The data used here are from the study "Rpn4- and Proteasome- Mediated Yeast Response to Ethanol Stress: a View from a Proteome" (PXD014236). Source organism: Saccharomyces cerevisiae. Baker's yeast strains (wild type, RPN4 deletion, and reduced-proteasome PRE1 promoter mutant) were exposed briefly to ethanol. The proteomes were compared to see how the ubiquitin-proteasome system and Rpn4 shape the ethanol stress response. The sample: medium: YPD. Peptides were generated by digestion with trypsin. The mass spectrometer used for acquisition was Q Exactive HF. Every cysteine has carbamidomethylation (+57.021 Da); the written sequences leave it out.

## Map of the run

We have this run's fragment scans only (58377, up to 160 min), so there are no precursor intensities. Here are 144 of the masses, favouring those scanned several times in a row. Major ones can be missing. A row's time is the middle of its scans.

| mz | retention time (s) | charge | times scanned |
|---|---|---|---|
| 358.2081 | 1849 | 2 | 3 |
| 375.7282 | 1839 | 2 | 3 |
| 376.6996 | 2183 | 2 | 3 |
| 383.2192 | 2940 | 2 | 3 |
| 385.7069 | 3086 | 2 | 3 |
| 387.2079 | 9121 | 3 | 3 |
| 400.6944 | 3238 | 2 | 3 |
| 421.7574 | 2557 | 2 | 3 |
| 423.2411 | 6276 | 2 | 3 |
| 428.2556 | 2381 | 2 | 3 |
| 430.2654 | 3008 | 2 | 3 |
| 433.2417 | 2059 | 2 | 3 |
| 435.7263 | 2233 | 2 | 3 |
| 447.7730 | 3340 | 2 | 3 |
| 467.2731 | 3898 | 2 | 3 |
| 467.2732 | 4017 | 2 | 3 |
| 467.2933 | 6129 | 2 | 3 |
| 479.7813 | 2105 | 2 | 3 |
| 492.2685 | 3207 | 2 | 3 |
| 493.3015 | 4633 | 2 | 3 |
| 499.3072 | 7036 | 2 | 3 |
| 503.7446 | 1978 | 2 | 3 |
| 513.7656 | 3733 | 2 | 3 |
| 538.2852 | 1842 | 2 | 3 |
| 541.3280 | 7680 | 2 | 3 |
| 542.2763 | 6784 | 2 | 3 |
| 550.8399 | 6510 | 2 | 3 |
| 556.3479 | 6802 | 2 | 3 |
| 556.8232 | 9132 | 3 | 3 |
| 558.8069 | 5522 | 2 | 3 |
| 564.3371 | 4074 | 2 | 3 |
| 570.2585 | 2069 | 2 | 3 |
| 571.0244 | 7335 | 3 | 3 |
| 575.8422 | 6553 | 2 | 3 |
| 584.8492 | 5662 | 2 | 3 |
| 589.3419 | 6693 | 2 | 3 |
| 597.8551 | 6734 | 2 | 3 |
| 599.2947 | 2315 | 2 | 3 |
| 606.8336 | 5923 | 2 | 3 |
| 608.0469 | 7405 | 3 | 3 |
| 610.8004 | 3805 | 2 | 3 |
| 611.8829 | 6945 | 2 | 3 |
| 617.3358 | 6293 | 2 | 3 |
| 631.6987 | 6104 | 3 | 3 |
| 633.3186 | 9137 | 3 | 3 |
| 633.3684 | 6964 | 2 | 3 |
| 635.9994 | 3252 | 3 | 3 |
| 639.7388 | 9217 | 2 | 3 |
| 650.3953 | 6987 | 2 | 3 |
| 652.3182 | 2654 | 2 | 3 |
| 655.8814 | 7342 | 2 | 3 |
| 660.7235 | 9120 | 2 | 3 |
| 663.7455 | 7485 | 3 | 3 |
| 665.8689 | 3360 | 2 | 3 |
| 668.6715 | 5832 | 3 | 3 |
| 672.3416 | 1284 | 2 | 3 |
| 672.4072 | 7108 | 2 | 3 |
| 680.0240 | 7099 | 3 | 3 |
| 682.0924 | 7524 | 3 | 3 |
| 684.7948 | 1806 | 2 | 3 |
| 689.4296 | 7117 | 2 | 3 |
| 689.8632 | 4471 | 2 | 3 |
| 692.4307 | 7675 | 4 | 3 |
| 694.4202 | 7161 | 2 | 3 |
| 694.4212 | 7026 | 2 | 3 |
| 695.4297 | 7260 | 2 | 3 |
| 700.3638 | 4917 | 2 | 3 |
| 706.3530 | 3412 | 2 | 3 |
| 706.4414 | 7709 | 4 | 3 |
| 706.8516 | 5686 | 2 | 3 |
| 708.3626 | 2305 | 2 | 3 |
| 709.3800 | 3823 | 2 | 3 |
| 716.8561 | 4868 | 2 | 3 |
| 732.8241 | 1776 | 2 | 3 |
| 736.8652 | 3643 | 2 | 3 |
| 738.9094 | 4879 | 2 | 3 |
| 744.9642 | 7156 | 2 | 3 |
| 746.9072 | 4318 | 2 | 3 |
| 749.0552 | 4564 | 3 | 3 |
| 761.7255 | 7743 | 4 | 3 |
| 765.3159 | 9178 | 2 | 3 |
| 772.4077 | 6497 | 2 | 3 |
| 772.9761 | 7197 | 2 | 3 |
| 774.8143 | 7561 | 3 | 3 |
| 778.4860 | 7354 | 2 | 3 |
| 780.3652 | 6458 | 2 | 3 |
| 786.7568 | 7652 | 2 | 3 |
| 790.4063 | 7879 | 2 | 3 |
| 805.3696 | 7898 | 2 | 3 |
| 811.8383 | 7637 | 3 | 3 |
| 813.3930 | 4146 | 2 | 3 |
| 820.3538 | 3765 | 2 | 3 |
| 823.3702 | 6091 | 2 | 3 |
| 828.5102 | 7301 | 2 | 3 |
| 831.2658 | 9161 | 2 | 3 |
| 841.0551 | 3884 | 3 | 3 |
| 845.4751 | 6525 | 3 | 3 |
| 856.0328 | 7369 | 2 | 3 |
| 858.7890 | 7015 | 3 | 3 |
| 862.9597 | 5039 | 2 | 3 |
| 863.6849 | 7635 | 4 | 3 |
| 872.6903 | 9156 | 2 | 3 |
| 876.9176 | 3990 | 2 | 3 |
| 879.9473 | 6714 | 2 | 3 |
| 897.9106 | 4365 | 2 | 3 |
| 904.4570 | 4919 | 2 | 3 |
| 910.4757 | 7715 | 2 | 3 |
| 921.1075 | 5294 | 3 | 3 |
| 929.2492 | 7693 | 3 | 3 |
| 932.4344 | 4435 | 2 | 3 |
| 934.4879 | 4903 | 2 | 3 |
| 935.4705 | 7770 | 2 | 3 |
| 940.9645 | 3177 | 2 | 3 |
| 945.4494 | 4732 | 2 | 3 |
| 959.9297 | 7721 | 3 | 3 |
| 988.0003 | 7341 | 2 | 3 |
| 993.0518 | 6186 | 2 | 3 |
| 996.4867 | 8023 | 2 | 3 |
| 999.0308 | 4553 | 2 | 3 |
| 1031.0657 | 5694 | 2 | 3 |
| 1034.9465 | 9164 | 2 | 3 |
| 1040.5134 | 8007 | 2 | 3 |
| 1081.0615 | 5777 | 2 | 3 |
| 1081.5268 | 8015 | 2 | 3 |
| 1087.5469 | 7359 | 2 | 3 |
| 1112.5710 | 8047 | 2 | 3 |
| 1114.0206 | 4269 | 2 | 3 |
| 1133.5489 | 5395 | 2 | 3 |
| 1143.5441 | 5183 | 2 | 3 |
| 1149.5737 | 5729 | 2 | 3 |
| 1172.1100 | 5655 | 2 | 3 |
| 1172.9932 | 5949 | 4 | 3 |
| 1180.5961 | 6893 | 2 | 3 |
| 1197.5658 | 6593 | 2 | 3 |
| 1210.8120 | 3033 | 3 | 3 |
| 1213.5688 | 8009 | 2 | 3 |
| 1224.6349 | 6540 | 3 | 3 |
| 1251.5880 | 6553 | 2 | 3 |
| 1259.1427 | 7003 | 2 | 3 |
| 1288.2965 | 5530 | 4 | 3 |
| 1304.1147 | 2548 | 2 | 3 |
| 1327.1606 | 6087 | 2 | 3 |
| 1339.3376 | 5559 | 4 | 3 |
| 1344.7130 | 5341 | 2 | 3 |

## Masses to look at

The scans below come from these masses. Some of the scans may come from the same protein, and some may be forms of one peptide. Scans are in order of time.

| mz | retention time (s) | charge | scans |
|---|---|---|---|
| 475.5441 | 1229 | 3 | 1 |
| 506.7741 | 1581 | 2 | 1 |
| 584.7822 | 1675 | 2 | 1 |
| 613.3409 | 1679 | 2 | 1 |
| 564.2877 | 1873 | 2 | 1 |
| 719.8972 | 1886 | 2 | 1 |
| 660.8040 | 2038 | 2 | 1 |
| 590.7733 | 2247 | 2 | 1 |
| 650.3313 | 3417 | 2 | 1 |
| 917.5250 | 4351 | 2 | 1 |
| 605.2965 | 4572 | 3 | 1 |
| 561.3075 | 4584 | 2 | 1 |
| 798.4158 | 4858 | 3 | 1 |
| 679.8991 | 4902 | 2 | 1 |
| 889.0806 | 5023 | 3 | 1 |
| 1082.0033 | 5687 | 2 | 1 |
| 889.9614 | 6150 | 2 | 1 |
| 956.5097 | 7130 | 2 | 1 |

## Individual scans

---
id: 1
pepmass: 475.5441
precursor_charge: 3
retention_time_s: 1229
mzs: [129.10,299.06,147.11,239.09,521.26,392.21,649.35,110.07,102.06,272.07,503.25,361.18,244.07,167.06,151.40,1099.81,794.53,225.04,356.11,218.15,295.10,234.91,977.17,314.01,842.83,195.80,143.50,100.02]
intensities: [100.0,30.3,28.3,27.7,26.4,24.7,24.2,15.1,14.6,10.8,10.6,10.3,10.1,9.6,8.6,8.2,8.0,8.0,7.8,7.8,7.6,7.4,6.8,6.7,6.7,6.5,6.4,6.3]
Ranking: {"ECEEDIKESSAK": "90%"}
Protein: Putative proline--tRNA ligase YHR020W (YHR020W, P38708)
Peak identities: y1+ at 147.11, y2+ at 218.15, y4+ at 392.21, y5+ at 521.26, y6+ at 649.35, y1-H2O+ at 129.10, y5-H2O+ at 503.25, b2-H2O+ at 272.07, a1+ at 102.06

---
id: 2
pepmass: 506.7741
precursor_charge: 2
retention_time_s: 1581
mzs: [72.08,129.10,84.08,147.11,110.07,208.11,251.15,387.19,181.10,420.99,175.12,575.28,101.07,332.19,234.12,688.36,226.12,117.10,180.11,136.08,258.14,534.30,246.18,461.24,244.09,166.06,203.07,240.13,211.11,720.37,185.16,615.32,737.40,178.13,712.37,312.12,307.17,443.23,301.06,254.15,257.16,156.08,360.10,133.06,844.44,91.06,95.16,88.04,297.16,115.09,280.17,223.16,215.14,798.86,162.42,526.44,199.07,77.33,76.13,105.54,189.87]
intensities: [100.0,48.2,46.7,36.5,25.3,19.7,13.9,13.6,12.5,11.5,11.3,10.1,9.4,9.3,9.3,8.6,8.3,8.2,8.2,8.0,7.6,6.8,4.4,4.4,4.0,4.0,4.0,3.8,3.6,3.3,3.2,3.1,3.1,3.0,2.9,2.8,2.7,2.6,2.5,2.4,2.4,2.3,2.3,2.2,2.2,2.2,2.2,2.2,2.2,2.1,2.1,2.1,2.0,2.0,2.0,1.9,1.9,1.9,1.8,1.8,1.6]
Ranking: {"QPVLNEGQK": "99%"}
Protein: Putative proline--tRNA ligase YHR020W (YHR020W, P38708)
Peak identities: y1+ at 147.11, y3+ at 332.19, y4+ at 461.24, y5+ at 575.28, y6+ at 688.36, b2+ at 226.12, y1-H2O+ at 129.10, y2-H2O+ at 257.16, y2-NH3+ at 258.14, y4-H2O+ at 443.23, b2-H2O+ at 208.11, b3-H2O+ at 307.17, b5-H2O+ at 534.30, b7-H2O+ at 720.37, a1+ at 101.07, NE internal at 244.09, immonium V at 72.08, immonium K-NH3 at 84.08

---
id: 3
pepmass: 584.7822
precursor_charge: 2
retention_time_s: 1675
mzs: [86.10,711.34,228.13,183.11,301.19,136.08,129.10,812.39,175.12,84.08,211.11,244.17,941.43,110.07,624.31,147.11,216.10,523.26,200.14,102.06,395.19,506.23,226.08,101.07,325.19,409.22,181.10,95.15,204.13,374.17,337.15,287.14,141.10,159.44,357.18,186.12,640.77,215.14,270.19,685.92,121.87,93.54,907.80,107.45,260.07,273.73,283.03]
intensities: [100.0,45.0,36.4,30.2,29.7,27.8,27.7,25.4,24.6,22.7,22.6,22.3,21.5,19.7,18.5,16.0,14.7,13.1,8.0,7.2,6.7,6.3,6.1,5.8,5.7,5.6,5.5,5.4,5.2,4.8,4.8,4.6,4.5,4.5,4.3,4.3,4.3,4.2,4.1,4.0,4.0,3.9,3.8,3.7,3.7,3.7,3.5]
Ranking: {"LNETSTNAYR": "99%"}
Protein: V-type proton ATPase subunit C (VMA5, P31412)
Peak identities: y1+ at 175.12, y3+ at 409.22, y4+ at 523.26, y5+ at 624.31, y6+ at 711.34, y7+ at 812.39, y8+ at 941.43, b2+ at 228.13, b3+ at 357.18, y4-NH3+ at 506.23, b2-NH3+ at 211.11, a2+ at 200.14, TN internal at 216.10, TNA internal at 287.14, STNA internal at 374.17, immonium L/I at 86.10, immonium E at 102.06, immonium Y at 136.08

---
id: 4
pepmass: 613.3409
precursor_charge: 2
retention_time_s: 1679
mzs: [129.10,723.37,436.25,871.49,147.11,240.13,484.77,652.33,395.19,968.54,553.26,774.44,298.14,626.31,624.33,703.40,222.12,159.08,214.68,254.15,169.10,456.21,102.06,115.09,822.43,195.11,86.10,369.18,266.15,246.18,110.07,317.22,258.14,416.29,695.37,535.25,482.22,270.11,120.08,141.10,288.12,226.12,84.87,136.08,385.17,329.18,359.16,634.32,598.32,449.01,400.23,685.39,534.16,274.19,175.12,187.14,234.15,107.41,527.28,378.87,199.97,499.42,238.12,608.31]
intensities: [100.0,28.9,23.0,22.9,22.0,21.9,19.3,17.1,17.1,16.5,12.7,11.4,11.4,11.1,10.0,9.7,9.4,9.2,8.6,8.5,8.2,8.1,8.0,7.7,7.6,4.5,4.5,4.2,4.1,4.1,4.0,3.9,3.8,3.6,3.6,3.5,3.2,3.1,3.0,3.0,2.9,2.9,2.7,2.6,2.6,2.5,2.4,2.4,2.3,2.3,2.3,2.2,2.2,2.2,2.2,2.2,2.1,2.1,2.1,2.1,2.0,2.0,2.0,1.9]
Ranking: {"EKPPAESAVAVK": "99%"}
Protein: Putative proline--tRNA ligase YHR020W (YHR020W, P38708)
Peak identities: y1+ at 147.11, y2+ at 246.18, y3+ at 317.22, y4+ at 416.29, y7+ at 703.40, y8+ at 774.44, y9+ at 871.49, y9++ at 436.25, y10+ at 968.54, y10++ at 484.77, b2+ at 258.14, b6+ at 652.33, y1-H2O+ at 129.10, y7-H2O+ at 685.39, b2-H2O+ at 240.13, b6-H2O+ at 634.32, a1+ at 102.06, a6+ at 624.33, PPA internal at 266.15, AES-H2O internal at 270.11, AES internal at 288.12, PAE internal at 298.14, SAVA internal at 329.18, AESA internal at 359.16, PAES internal at 385.17, PPAE internal at 395.19, PAESA internal at 456.21, PPAES internal at 482.22, PPAESA internal at 553.26

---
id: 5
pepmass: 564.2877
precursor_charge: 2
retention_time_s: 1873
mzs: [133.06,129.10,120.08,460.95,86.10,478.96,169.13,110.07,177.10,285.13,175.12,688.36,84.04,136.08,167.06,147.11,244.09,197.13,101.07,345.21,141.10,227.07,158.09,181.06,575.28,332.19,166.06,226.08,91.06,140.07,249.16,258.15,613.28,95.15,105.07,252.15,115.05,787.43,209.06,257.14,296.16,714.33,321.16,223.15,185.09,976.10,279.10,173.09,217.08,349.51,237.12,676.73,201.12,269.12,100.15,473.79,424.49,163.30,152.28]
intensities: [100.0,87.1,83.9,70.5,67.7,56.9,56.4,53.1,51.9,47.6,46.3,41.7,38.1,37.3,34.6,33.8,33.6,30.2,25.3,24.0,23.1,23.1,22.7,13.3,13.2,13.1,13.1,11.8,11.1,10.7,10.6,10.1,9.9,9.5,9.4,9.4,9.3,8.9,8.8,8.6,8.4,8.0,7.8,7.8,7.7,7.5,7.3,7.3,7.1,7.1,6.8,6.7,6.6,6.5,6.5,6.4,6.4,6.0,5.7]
Against scan 2, the neutral mass is about 115.03 Da heavier. Shared peaks include scan 2's y1+, y3+, y5+ and y6+.
Ranking: {"DQPVLNEGQK": "99%"}
Protein: Putative proline--tRNA ligase YHR020W (YHR020W, P38708)
Peak identities: y1+ at 147.11, y3+ at 332.19, y5+ at 575.28, y6+ at 688.36, y7+ at 787.43, b2+ at 244.09, y1-H2O+ at 129.10, y2-NH3+ at 258.15, b2-H2O+ at 226.08, b2-NH3+ at 227.07, immonium E-H2O at 84.04, immonium L/I at 86.10, immonium Q at 101.07

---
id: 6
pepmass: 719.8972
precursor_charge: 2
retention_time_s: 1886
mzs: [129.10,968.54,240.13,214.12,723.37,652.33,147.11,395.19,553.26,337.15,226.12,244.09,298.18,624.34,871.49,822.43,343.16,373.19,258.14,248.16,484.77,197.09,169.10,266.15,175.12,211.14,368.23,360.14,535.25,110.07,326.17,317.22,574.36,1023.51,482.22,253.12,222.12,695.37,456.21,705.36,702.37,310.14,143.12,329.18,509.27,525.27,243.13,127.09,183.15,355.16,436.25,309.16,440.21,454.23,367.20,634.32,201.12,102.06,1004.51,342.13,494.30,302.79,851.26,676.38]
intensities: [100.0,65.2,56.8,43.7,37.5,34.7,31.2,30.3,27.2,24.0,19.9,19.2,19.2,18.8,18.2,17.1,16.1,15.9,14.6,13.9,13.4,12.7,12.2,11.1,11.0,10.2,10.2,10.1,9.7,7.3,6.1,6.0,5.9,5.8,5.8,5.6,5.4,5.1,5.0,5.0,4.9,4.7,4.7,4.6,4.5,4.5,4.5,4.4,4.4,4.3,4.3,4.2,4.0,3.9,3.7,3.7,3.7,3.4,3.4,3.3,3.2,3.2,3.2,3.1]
Compared with scan 4, the neutral mass is about 213.11 Da heavier. Recurring here: scan 4's y1+, y3+, y9+, y9++, y10+ and y10++.
Ranking: {"VNEKPPAESAVAVK": "99%"}
Protein: Putative proline--tRNA ligase YHR020W (YHR020W, P38708)
Peak identities: y1+ at 147.11, y3+ at 317.22, y6+ at 574.36, y9+ at 871.49, y9++ at 436.25, y10+ at 968.54, y10++ at 484.77, b2+ at 214.12, b3+ at 343.16, b10+ at 1023.51, y1-H2O+ at 129.10, b2-NH3+ at 197.09, b4-NH3+ at 454.23, SAV-H2O internal at 240.13, SAV internal at 258.14, PPA internal at 266.15, SAVA internal at 329.18, PPAE internal at 395.19, PAESA internal at 456.21, PPAES internal at 482.22, PPAESA internal at 553.26, immonium E at 102.06

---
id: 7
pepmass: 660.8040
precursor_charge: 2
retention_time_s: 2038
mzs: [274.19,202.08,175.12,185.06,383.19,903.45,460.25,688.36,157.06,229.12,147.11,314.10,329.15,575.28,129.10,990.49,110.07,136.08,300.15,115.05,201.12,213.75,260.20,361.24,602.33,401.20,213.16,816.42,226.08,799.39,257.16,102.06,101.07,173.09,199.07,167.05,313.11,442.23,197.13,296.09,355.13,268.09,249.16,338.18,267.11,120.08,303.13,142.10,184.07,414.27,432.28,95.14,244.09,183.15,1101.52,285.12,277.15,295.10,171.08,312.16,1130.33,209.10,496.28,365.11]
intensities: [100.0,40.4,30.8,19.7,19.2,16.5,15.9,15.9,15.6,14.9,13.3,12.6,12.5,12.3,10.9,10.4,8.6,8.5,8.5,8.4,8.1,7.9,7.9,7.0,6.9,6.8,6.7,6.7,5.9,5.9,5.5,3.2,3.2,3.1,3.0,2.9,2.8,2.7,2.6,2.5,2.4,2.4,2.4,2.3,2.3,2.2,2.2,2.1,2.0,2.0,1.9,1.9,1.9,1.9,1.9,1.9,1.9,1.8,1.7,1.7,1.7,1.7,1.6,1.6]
Ranking: {"SNESSQLDADVR": "99%"}
Protein: V-type proton ATPase subunit C (VMA5, P31412)
Peak identities: y1+ at 175.12, y2+ at 274.19, y4+ at 460.25, y5+ at 575.28, y6+ at 688.36, y7+ at 816.42, y8+ at 903.45, y9+ at 990.49, b2+ at 202.08, y2-NH3+ at 257.16, y7-NH3+ at 799.39, y10-H2O+ at 1101.52, b2-H2O+ at 184.07, b2-NH3+ at 185.06, b3-H2O+ at 313.11, b3-NH3+ at 314.10, a3+ at 303.13, LD-CO internal at 201.12, NE-H2O internal at 226.08, LD internal at 229.12, NE internal at 244.09, LDA internal at 300.15, immonium Q at 101.07, immonium E at 102.06

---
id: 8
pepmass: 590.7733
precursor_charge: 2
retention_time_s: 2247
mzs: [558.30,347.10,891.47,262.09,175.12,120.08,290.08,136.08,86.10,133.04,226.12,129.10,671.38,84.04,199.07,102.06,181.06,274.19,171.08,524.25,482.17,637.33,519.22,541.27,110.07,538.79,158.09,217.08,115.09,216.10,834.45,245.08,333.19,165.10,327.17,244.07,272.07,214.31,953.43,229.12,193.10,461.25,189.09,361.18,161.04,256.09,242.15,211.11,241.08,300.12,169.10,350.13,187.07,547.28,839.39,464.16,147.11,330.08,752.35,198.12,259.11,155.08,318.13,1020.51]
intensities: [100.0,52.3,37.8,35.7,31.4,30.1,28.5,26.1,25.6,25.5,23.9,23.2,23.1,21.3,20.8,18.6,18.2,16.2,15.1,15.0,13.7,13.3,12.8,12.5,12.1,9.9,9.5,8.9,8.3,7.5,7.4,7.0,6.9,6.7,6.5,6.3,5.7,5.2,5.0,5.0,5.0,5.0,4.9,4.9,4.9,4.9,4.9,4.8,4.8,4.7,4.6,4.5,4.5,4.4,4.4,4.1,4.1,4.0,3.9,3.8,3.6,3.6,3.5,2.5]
Ranking: {"CEGYIPQTGR": "99%"}
Protein: Putative proline--tRNA ligase YHR020W (YHR020W, P38708)
Peak identities: y1+ at 175.12, y3+ at 333.19, y4+ at 461.25, y5+ at 558.30, y6+ at 671.38, y7+ at 834.45, y8+ at 891.47, y9+ at 1020.51, b2+ at 290.08, b3+ at 347.10, y1-NH3+ at 158.09, y5-NH3+ at 541.27, b2-H2O+ at 272.07, a1+ at 133.04, a2+ at 262.09, EG internal at 187.07, PQ-CO internal at 198.12, PQ internal at 226.12, PQT internal at 327.17, EGY internal at 350.13, immonium E-H2O at 84.04, immonium L/I at 86.10, immonium E at 102.06, immonium Y at 136.08

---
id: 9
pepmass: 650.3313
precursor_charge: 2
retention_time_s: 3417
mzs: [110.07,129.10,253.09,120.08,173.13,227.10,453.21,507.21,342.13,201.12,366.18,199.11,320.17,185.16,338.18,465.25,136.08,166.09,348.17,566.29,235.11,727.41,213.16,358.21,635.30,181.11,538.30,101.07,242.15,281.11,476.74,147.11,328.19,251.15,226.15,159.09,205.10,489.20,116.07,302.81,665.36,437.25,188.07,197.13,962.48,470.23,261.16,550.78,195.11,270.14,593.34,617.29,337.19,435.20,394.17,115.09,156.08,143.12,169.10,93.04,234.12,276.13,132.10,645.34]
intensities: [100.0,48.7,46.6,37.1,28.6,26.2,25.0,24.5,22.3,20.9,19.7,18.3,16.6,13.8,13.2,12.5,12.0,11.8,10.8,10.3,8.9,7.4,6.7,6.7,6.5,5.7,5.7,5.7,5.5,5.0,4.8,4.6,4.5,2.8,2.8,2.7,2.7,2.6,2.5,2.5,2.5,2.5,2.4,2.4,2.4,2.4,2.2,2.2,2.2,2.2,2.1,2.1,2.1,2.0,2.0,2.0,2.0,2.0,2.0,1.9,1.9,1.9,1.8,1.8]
Ranking: {"SLHDIVKPEDF": "99%"}
Protein: V-type proton ATPase subunit C (VMA5, P31412)
Peak identities: y1+ at 166.09, y2+ at 281.11, y4+ at 507.21, y5+ at 635.30, y8+ at 962.48, b2+ at 201.12, b3+ at 338.18, b4+ at 453.21, b5+ at 566.29, b6+ at 665.36, y4-H2O+ at 489.20, y5-H2O+ at 617.29, b3-H2O+ at 320.17, b4-H2O+ at 435.20, a2+ at 173.13, a5+ at 538.30, IV-CO internal at 185.16, PE-CO internal at 199.11, IV internal at 213.16, KP internal at 226.15, PE internal at 227.10, LH internal at 251.15, HD internal at 253.09, DIV internal at 328.19, PED internal at 342.13, LHD internal at 366.18, HDIV internal at 465.25, KPED internal at 470.23, immonium H at 110.07, immonium F at 120.08

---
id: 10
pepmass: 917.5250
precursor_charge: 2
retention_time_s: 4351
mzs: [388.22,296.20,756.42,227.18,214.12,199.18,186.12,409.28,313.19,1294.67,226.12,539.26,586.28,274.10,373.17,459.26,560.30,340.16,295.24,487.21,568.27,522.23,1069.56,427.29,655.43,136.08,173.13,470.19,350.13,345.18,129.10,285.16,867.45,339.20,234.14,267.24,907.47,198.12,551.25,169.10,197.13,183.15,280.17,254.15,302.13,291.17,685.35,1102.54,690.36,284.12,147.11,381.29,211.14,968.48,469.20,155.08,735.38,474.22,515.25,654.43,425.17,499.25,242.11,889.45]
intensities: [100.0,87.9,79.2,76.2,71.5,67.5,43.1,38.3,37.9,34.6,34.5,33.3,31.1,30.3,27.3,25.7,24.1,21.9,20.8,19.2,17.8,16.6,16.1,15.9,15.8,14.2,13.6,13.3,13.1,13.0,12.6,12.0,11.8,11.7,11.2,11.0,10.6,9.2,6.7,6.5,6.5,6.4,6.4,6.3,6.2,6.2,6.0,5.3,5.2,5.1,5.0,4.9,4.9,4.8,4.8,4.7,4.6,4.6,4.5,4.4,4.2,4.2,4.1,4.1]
Ranking: {"ILISLPQNAQPVTAPGSK": "99%"}
Protein: V-type proton ATPase subunit C (VMA5, P31412)
Peak identities: y1+ at 147.11, y2+ at 234.14, y3+ at 291.17, y4+ at 388.22, y5+ at 459.26, y6+ at 560.30, y8+ at 756.42, y11+ at 1069.56, y13+ at 1294.67, b2+ at 227.18, b4+ at 427.29, y1-H2O+ at 129.10, y9-NH3+ at 867.45, b4-H2O+ at 409.28, a2+ at 199.18, APG internal at 226.12, PGS internal at 242.11, LPQ internal at 339.20, PQN internal at 340.16, PQNAQ internal at 539.26

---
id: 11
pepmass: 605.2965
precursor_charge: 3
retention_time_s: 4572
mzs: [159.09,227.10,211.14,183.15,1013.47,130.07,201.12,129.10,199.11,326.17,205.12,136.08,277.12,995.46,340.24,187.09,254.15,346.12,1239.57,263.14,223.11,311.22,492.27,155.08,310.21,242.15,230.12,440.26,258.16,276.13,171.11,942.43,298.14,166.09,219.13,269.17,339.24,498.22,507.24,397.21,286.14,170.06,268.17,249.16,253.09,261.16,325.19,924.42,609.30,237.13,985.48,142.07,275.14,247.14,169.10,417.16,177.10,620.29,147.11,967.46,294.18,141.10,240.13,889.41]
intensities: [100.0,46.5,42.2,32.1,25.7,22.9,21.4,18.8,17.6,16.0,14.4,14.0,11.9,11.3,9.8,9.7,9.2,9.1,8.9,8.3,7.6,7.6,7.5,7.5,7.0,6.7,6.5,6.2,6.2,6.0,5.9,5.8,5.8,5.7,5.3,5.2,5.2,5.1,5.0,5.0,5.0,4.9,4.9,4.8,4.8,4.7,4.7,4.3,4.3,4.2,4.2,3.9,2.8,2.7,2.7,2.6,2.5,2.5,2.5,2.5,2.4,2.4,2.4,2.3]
Ranking: {"EKDHVEGFAPEVAWVT": "85%"}
Protein: Putative proline--tRNA ligase YHR020W (YHR020W, P38708)
Peak identities: y2+ at 219.13, b3++ at 187.09, b5+ at 609.30, b8+ at 942.43, b9+ at 1013.47, b9++ at 507.24, b11+ at 1239.57, b11++ at 620.29, y2-H2O+ at 201.12, b2-H2O+ at 240.13, b8-H2O+ at 924.42, b9-H2O+ at 995.46, a9+ at 985.48, GFA internal at 276.13, VEG internal at 286.14, APE internal at 298.14, PEV internal at 326.17, APEV internal at 397.21, immonium W at 159.09

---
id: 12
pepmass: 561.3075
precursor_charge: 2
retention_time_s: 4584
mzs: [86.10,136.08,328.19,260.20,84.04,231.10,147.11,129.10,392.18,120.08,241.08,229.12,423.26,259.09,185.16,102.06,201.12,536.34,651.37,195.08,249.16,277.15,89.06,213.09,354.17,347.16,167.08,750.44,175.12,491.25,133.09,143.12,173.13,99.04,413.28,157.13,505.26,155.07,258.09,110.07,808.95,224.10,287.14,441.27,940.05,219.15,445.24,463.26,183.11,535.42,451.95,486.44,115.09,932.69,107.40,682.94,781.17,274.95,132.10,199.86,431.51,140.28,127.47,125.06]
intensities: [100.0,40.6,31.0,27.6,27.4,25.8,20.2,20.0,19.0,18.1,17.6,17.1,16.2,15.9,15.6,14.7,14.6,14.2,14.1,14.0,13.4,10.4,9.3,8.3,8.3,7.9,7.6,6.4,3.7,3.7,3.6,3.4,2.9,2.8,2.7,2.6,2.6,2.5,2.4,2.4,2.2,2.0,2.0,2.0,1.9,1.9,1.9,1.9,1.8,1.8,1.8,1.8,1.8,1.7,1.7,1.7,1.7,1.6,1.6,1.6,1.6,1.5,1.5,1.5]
Ranking: {"EELVDLYLK": "99%"}
Protein: Vacuolar protein sorting-associated protein IST1 (IST1, P53843)
Peak identities: y1+ at 147.11, y2+ at 260.20, y3+ at 423.26, y4+ at 536.34, y5+ at 651.37, y6+ at 750.44, b2+ at 259.09, y1-H2O+ at 129.10, b2-H2O+ at 241.08, b3-H2O+ at 354.17, a1+ at 102.06, a2+ at 231.10, DL-CO internal at 201.12, DL internal at 229.12, LY-CO internal at 249.16, LY internal at 277.15, LVD internal at 328.19, DLY internal at 392.18, LVDL internal at 441.27, VDLY internal at 491.25, DLYL internal at 505.26, immonium E-H2O at 84.04, immonium L/I at 86.10, immonium Y at 136.08

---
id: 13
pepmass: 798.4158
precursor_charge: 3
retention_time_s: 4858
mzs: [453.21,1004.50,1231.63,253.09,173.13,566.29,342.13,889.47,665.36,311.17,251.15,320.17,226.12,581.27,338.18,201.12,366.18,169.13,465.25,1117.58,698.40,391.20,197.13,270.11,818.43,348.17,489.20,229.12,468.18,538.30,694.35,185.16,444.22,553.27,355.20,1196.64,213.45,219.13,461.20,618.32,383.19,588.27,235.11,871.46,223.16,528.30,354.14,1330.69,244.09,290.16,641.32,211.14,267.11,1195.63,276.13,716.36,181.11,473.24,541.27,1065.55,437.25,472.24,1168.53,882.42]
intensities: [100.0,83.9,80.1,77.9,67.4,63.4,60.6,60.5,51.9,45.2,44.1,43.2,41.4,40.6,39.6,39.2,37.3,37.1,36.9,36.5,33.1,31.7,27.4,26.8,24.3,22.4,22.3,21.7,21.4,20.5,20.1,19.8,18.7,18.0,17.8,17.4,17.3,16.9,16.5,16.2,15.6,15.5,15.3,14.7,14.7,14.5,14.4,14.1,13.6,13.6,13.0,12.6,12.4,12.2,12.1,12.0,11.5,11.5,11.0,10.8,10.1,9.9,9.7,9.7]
Compared with scan 9, the neutral mass is about 1093.58 Da heavier. Shared peaks include that scan's b2+, b3+, b4+, b5+ and b6+.
Ranking: {"SLHDIVKPEDFVLNSEHLTTV": "90%"}
Protein: V-type proton ATPase subunit C (VMA5, P31412)
Peak identities: y2+ at 219.13, b2+ at 201.12, b3+ at 338.18, b4+ at 453.21, b5+ at 566.29, b6+ at 665.36, b11++ at 641.32, y8-H2O+ at 882.42, b3-H2O+ at 320.17, b8-NH3++ at 437.25, a2+ at 173.13, a5+ at 538.30, PED internal at 342.13, SEH internal at 354.14, KPE internal at 355.20, LHD internal at 366.18, HDIV internal at 465.25, NSEH internal at 468.18, PEDF internal at 489.20, PEDFV internal at 588.27

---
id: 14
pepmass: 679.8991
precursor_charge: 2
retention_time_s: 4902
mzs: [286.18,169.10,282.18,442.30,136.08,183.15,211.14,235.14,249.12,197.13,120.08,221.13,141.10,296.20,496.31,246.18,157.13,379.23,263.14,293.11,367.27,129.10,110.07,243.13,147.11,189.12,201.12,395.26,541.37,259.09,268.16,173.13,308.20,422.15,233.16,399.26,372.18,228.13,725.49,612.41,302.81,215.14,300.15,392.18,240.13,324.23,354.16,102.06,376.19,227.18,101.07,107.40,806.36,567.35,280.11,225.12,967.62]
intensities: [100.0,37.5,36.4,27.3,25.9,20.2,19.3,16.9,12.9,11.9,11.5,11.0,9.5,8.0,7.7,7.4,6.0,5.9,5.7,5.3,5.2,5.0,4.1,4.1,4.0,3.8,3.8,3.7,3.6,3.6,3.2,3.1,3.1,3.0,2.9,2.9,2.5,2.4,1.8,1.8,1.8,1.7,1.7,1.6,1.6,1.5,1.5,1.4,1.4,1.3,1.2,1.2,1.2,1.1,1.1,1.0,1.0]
Ranking: {"VYEELLAVPVVK": "95%"}
Protein: Putative proline--tRNA ligase YHR020W (YHR020W, P38708)
Peak identities: y1+ at 147.11, y2+ at 246.18, y4+ at 442.30, y5+ at 541.37, y6+ at 612.41, y7+ at 725.49, y9+ at 967.62, b2+ at 263.14, b3+ at 392.18, y1-H2O+ at 129.10, a2+ at 235.14, AVP internal at 268.16, VPV internal at 296.20, EEL-H2O internal at 354.16, EEL internal at 372.18, VPVV internal at 395.26, YEE internal at 422.15, immonium E at 102.06, immonium Y at 136.08

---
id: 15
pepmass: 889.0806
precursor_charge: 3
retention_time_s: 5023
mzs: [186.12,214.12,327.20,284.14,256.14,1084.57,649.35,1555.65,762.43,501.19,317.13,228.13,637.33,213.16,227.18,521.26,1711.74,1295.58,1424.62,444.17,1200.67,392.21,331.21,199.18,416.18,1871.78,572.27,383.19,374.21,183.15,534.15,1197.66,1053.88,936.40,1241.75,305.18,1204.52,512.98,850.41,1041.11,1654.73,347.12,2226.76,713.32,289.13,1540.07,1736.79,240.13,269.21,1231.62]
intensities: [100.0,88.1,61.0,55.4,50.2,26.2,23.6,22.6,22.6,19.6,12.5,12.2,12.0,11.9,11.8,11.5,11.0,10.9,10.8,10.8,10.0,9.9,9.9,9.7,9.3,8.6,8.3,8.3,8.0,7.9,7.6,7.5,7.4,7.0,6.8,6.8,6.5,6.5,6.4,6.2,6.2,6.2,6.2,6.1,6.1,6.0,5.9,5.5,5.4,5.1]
Relative to scan 1, this peptide measures about 1240.61 Da heavier. Shared peaks include scan 1's y4+, y5+ and y6+.
Ranking: {"NVILAPWCGVMECEEDIKESSAK": "99%"}
Protein: Putative proline--tRNA ligase YHR020W (YHR020W, P38708)
Peak identities: y3+ at 305.18, y4+ at 392.21, y5+ at 521.26, y6+ at 649.35, y7+ at 762.43, y11+ at 1295.58, y12+ at 1424.62, y13+ at 1555.65, y14+ at 1654.73, y15+ at 1711.74, y16+ at 1871.78, y16++ at 936.40, b2+ at 214.12, b3+ at 327.20, a2+ at 186.12, IL-CO internal at 199.18, VI internal at 213.16, IL internal at 227.18, PW-CO internal at 256.14, PW internal at 284.14, CGV internal at 317.13, WC internal at 347.12, PWC internal at 444.17, PWCG internal at 501.19, CEED internal at 534.15

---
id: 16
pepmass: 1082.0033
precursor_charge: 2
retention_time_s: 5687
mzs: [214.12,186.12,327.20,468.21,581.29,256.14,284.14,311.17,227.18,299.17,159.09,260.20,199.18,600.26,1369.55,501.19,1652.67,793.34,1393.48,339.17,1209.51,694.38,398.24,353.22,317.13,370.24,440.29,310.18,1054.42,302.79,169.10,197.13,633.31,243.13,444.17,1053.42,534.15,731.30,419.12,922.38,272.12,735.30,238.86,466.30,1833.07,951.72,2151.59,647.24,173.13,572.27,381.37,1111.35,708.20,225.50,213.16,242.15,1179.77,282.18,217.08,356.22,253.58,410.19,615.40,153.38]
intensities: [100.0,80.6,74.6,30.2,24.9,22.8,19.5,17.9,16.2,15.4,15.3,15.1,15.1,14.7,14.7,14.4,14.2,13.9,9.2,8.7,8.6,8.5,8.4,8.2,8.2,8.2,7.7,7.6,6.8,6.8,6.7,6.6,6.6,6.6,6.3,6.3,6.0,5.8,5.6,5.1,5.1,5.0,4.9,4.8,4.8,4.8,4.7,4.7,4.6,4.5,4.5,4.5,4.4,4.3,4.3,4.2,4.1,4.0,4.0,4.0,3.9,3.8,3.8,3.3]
Compared with scan 15, this peptide measures about 502.23 Da lighter. Shared peaks include that scan's b2+ and b3+. Moved by the same mass: scan 15's y11+ to 793.34 (y6+ here), y12+ to 922.38 (y7+ here), y13+ to 1053.42 (y8+ here), y15+ to 1209.51 (y10+ here), y16+ to 1369.55 (y11+ here).
Ranking: {"NVILAPWCGVMECEEDIK": "99%"}
Protein: Putative proline--tRNA ligase YHR020W (YHR020W, P38708)
Peak identities: y2+ at 260.20, y5+ at 633.31, y6+ at 793.34, y7+ at 922.38, y8+ at 1053.42, y10+ at 1209.51, y11+ at 1369.55, y13+ at 1652.67, b2+ at 214.12, b3+ at 327.20, b4+ at 440.29, b3-NH3+ at 310.18, a2+ at 186.12, AP internal at 169.10, IL-CO internal at 199.18, VI internal at 213.16, IL internal at 227.18, PW-CO internal at 256.14, LAP internal at 282.18, PW internal at 284.14, CGV internal at 317.13, ECE internal at 419.12, PWC internal at 444.17, PWCG internal at 501.19, CEED internal at 534.15, PWCGV internal at 600.26, PWCGVM internal at 731.30, immonium W at 159.09, y8+ iso1 at 1054.42

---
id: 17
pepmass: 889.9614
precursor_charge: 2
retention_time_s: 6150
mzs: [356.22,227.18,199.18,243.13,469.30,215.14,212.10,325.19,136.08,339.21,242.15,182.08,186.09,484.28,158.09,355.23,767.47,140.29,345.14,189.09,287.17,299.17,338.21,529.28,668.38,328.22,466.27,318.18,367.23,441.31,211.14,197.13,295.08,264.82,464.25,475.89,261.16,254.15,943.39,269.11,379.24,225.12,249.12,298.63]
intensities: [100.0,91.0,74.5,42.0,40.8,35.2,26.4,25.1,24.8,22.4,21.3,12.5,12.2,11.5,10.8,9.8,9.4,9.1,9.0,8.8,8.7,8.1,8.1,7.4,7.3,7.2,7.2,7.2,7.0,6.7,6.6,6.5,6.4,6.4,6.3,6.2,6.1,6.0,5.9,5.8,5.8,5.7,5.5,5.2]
Ranking: {"IIEILQGLNETSTNAY": "70%"}
Protein: V-type proton ATPase subunit C (VMA5, P31412), if the peptide is right
Peak identities: y1+ at 182.08, b2+ at 227.18, b3+ at 356.22, b4+ at 469.30, b7+ at 767.47, b3-H2O+ at 338.21, a2+ at 199.18, a3+ at 328.22, a4+ at 441.31, QG-CO internal at 158.09, QG internal at 186.09, TS internal at 189.09, IE-CO internal at 215.14, IE-H2O internal at 225.12, LQ internal at 242.15, IE internal at 243.13, LQG internal at 299.17, NET internal at 345.14, ILQ internal at 355.23, EILQ internal at 484.28, immonium Y at 136.08

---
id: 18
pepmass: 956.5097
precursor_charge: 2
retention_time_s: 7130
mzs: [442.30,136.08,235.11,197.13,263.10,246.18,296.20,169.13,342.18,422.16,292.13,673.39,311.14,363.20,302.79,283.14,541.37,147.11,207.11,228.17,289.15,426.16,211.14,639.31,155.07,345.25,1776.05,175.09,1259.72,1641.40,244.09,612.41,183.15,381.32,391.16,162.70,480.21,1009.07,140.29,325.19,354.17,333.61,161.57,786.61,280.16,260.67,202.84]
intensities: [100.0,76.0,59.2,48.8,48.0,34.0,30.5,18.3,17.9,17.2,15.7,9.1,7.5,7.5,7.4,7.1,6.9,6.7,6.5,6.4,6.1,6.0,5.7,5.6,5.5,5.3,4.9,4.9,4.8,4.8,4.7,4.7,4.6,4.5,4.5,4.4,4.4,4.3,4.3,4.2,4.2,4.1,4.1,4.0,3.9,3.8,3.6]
Against scan 14, the neutral mass is about 553.22 Da heavier. Recurring here: scan 14's y1+, y2+, y4+, y5+ and y6+.
Ranking: {"DFYAGVYEELLAVPVVK": "99%"}
Protein: Putative proline--tRNA ligase YHR020W (YHR020W, P38708)
Peak identities: y1+ at 147.11, y2+ at 246.18, y3+ at 345.25, y4+ at 442.30, y5+ at 541.37, y6+ at 612.41, y11+ at 1259.72, b2+ at 263.10, b3+ at 426.16, y2-H2O+ at 228.17, a2+ at 235.11, VP-CO internal at 169.13, VP internal at 197.13, FY-CO internal at 283.14, YAG internal at 292.13, VPV internal at 296.20, FY internal at 311.14, YEE internal at 422.16, immonium Y at 136.08

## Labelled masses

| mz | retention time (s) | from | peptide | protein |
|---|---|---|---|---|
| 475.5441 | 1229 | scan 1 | ECEEDIKESSAK | YHR020W |
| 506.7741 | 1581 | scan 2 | QPVLNEGQK | YHR020W |
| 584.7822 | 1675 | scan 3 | LNETSTNAYR | VMA5 |
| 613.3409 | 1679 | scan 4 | EKPPAESAVAVK | YHR020W |
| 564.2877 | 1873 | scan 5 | DQPVLNEGQK | YHR020W |
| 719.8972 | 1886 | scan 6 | VNEKPPAESAVAVK | YHR020W |
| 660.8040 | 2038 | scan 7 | SNESSQLDADVR | VMA5 |
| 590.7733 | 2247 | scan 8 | CEGYIPQTGR | YHR020W |
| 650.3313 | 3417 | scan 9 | SLHDIVKPEDF | VMA5 |
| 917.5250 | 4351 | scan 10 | ILISLPQNAQPVTAPGSK | VMA5 |
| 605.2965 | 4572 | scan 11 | EKDHVEGFAPEVAWVT | YHR020W |
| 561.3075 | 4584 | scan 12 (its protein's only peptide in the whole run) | EELVDLYLK | IST1 (rests on one peptide) |
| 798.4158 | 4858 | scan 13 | SLHDIVKPEDFVLNSEHLTTV | VMA5 |
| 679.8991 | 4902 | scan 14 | VYEELLAVPVVK | YHR020W |
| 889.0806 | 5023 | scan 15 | NVILAPWCGVMECEEDIKESSAK | YHR020W |
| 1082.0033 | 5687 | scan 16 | NVILAPWCGVMECEEDIK | YHR020W |
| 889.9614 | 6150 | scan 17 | IIEILQGLNETSTNAY (uncertain) | VMA5, if the peptide is right |
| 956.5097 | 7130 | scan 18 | DFYAGVYEELLAVPVVK | YHR020W |

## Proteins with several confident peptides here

- Scans 1, 2, 4, 5, 6, 8, 11, 14, 15, 16 and 18: 11 peptides of Putative proline--tRNA ligase YHR020W (YHR020W, P38708). These scans cover residues 12-25, 261-276, 362-378, 396-405, 613-635 and 661-670 of its 688 residues.
- Scans 3, 7, 9, 10 and 13: 5 peptides of V-type proton ATPase subunit C (VMA5, P31412). These scans cover residues 12-29, 89-98, 135-146 and 174-194 of its 392 residues. Scan 17 may belong here too.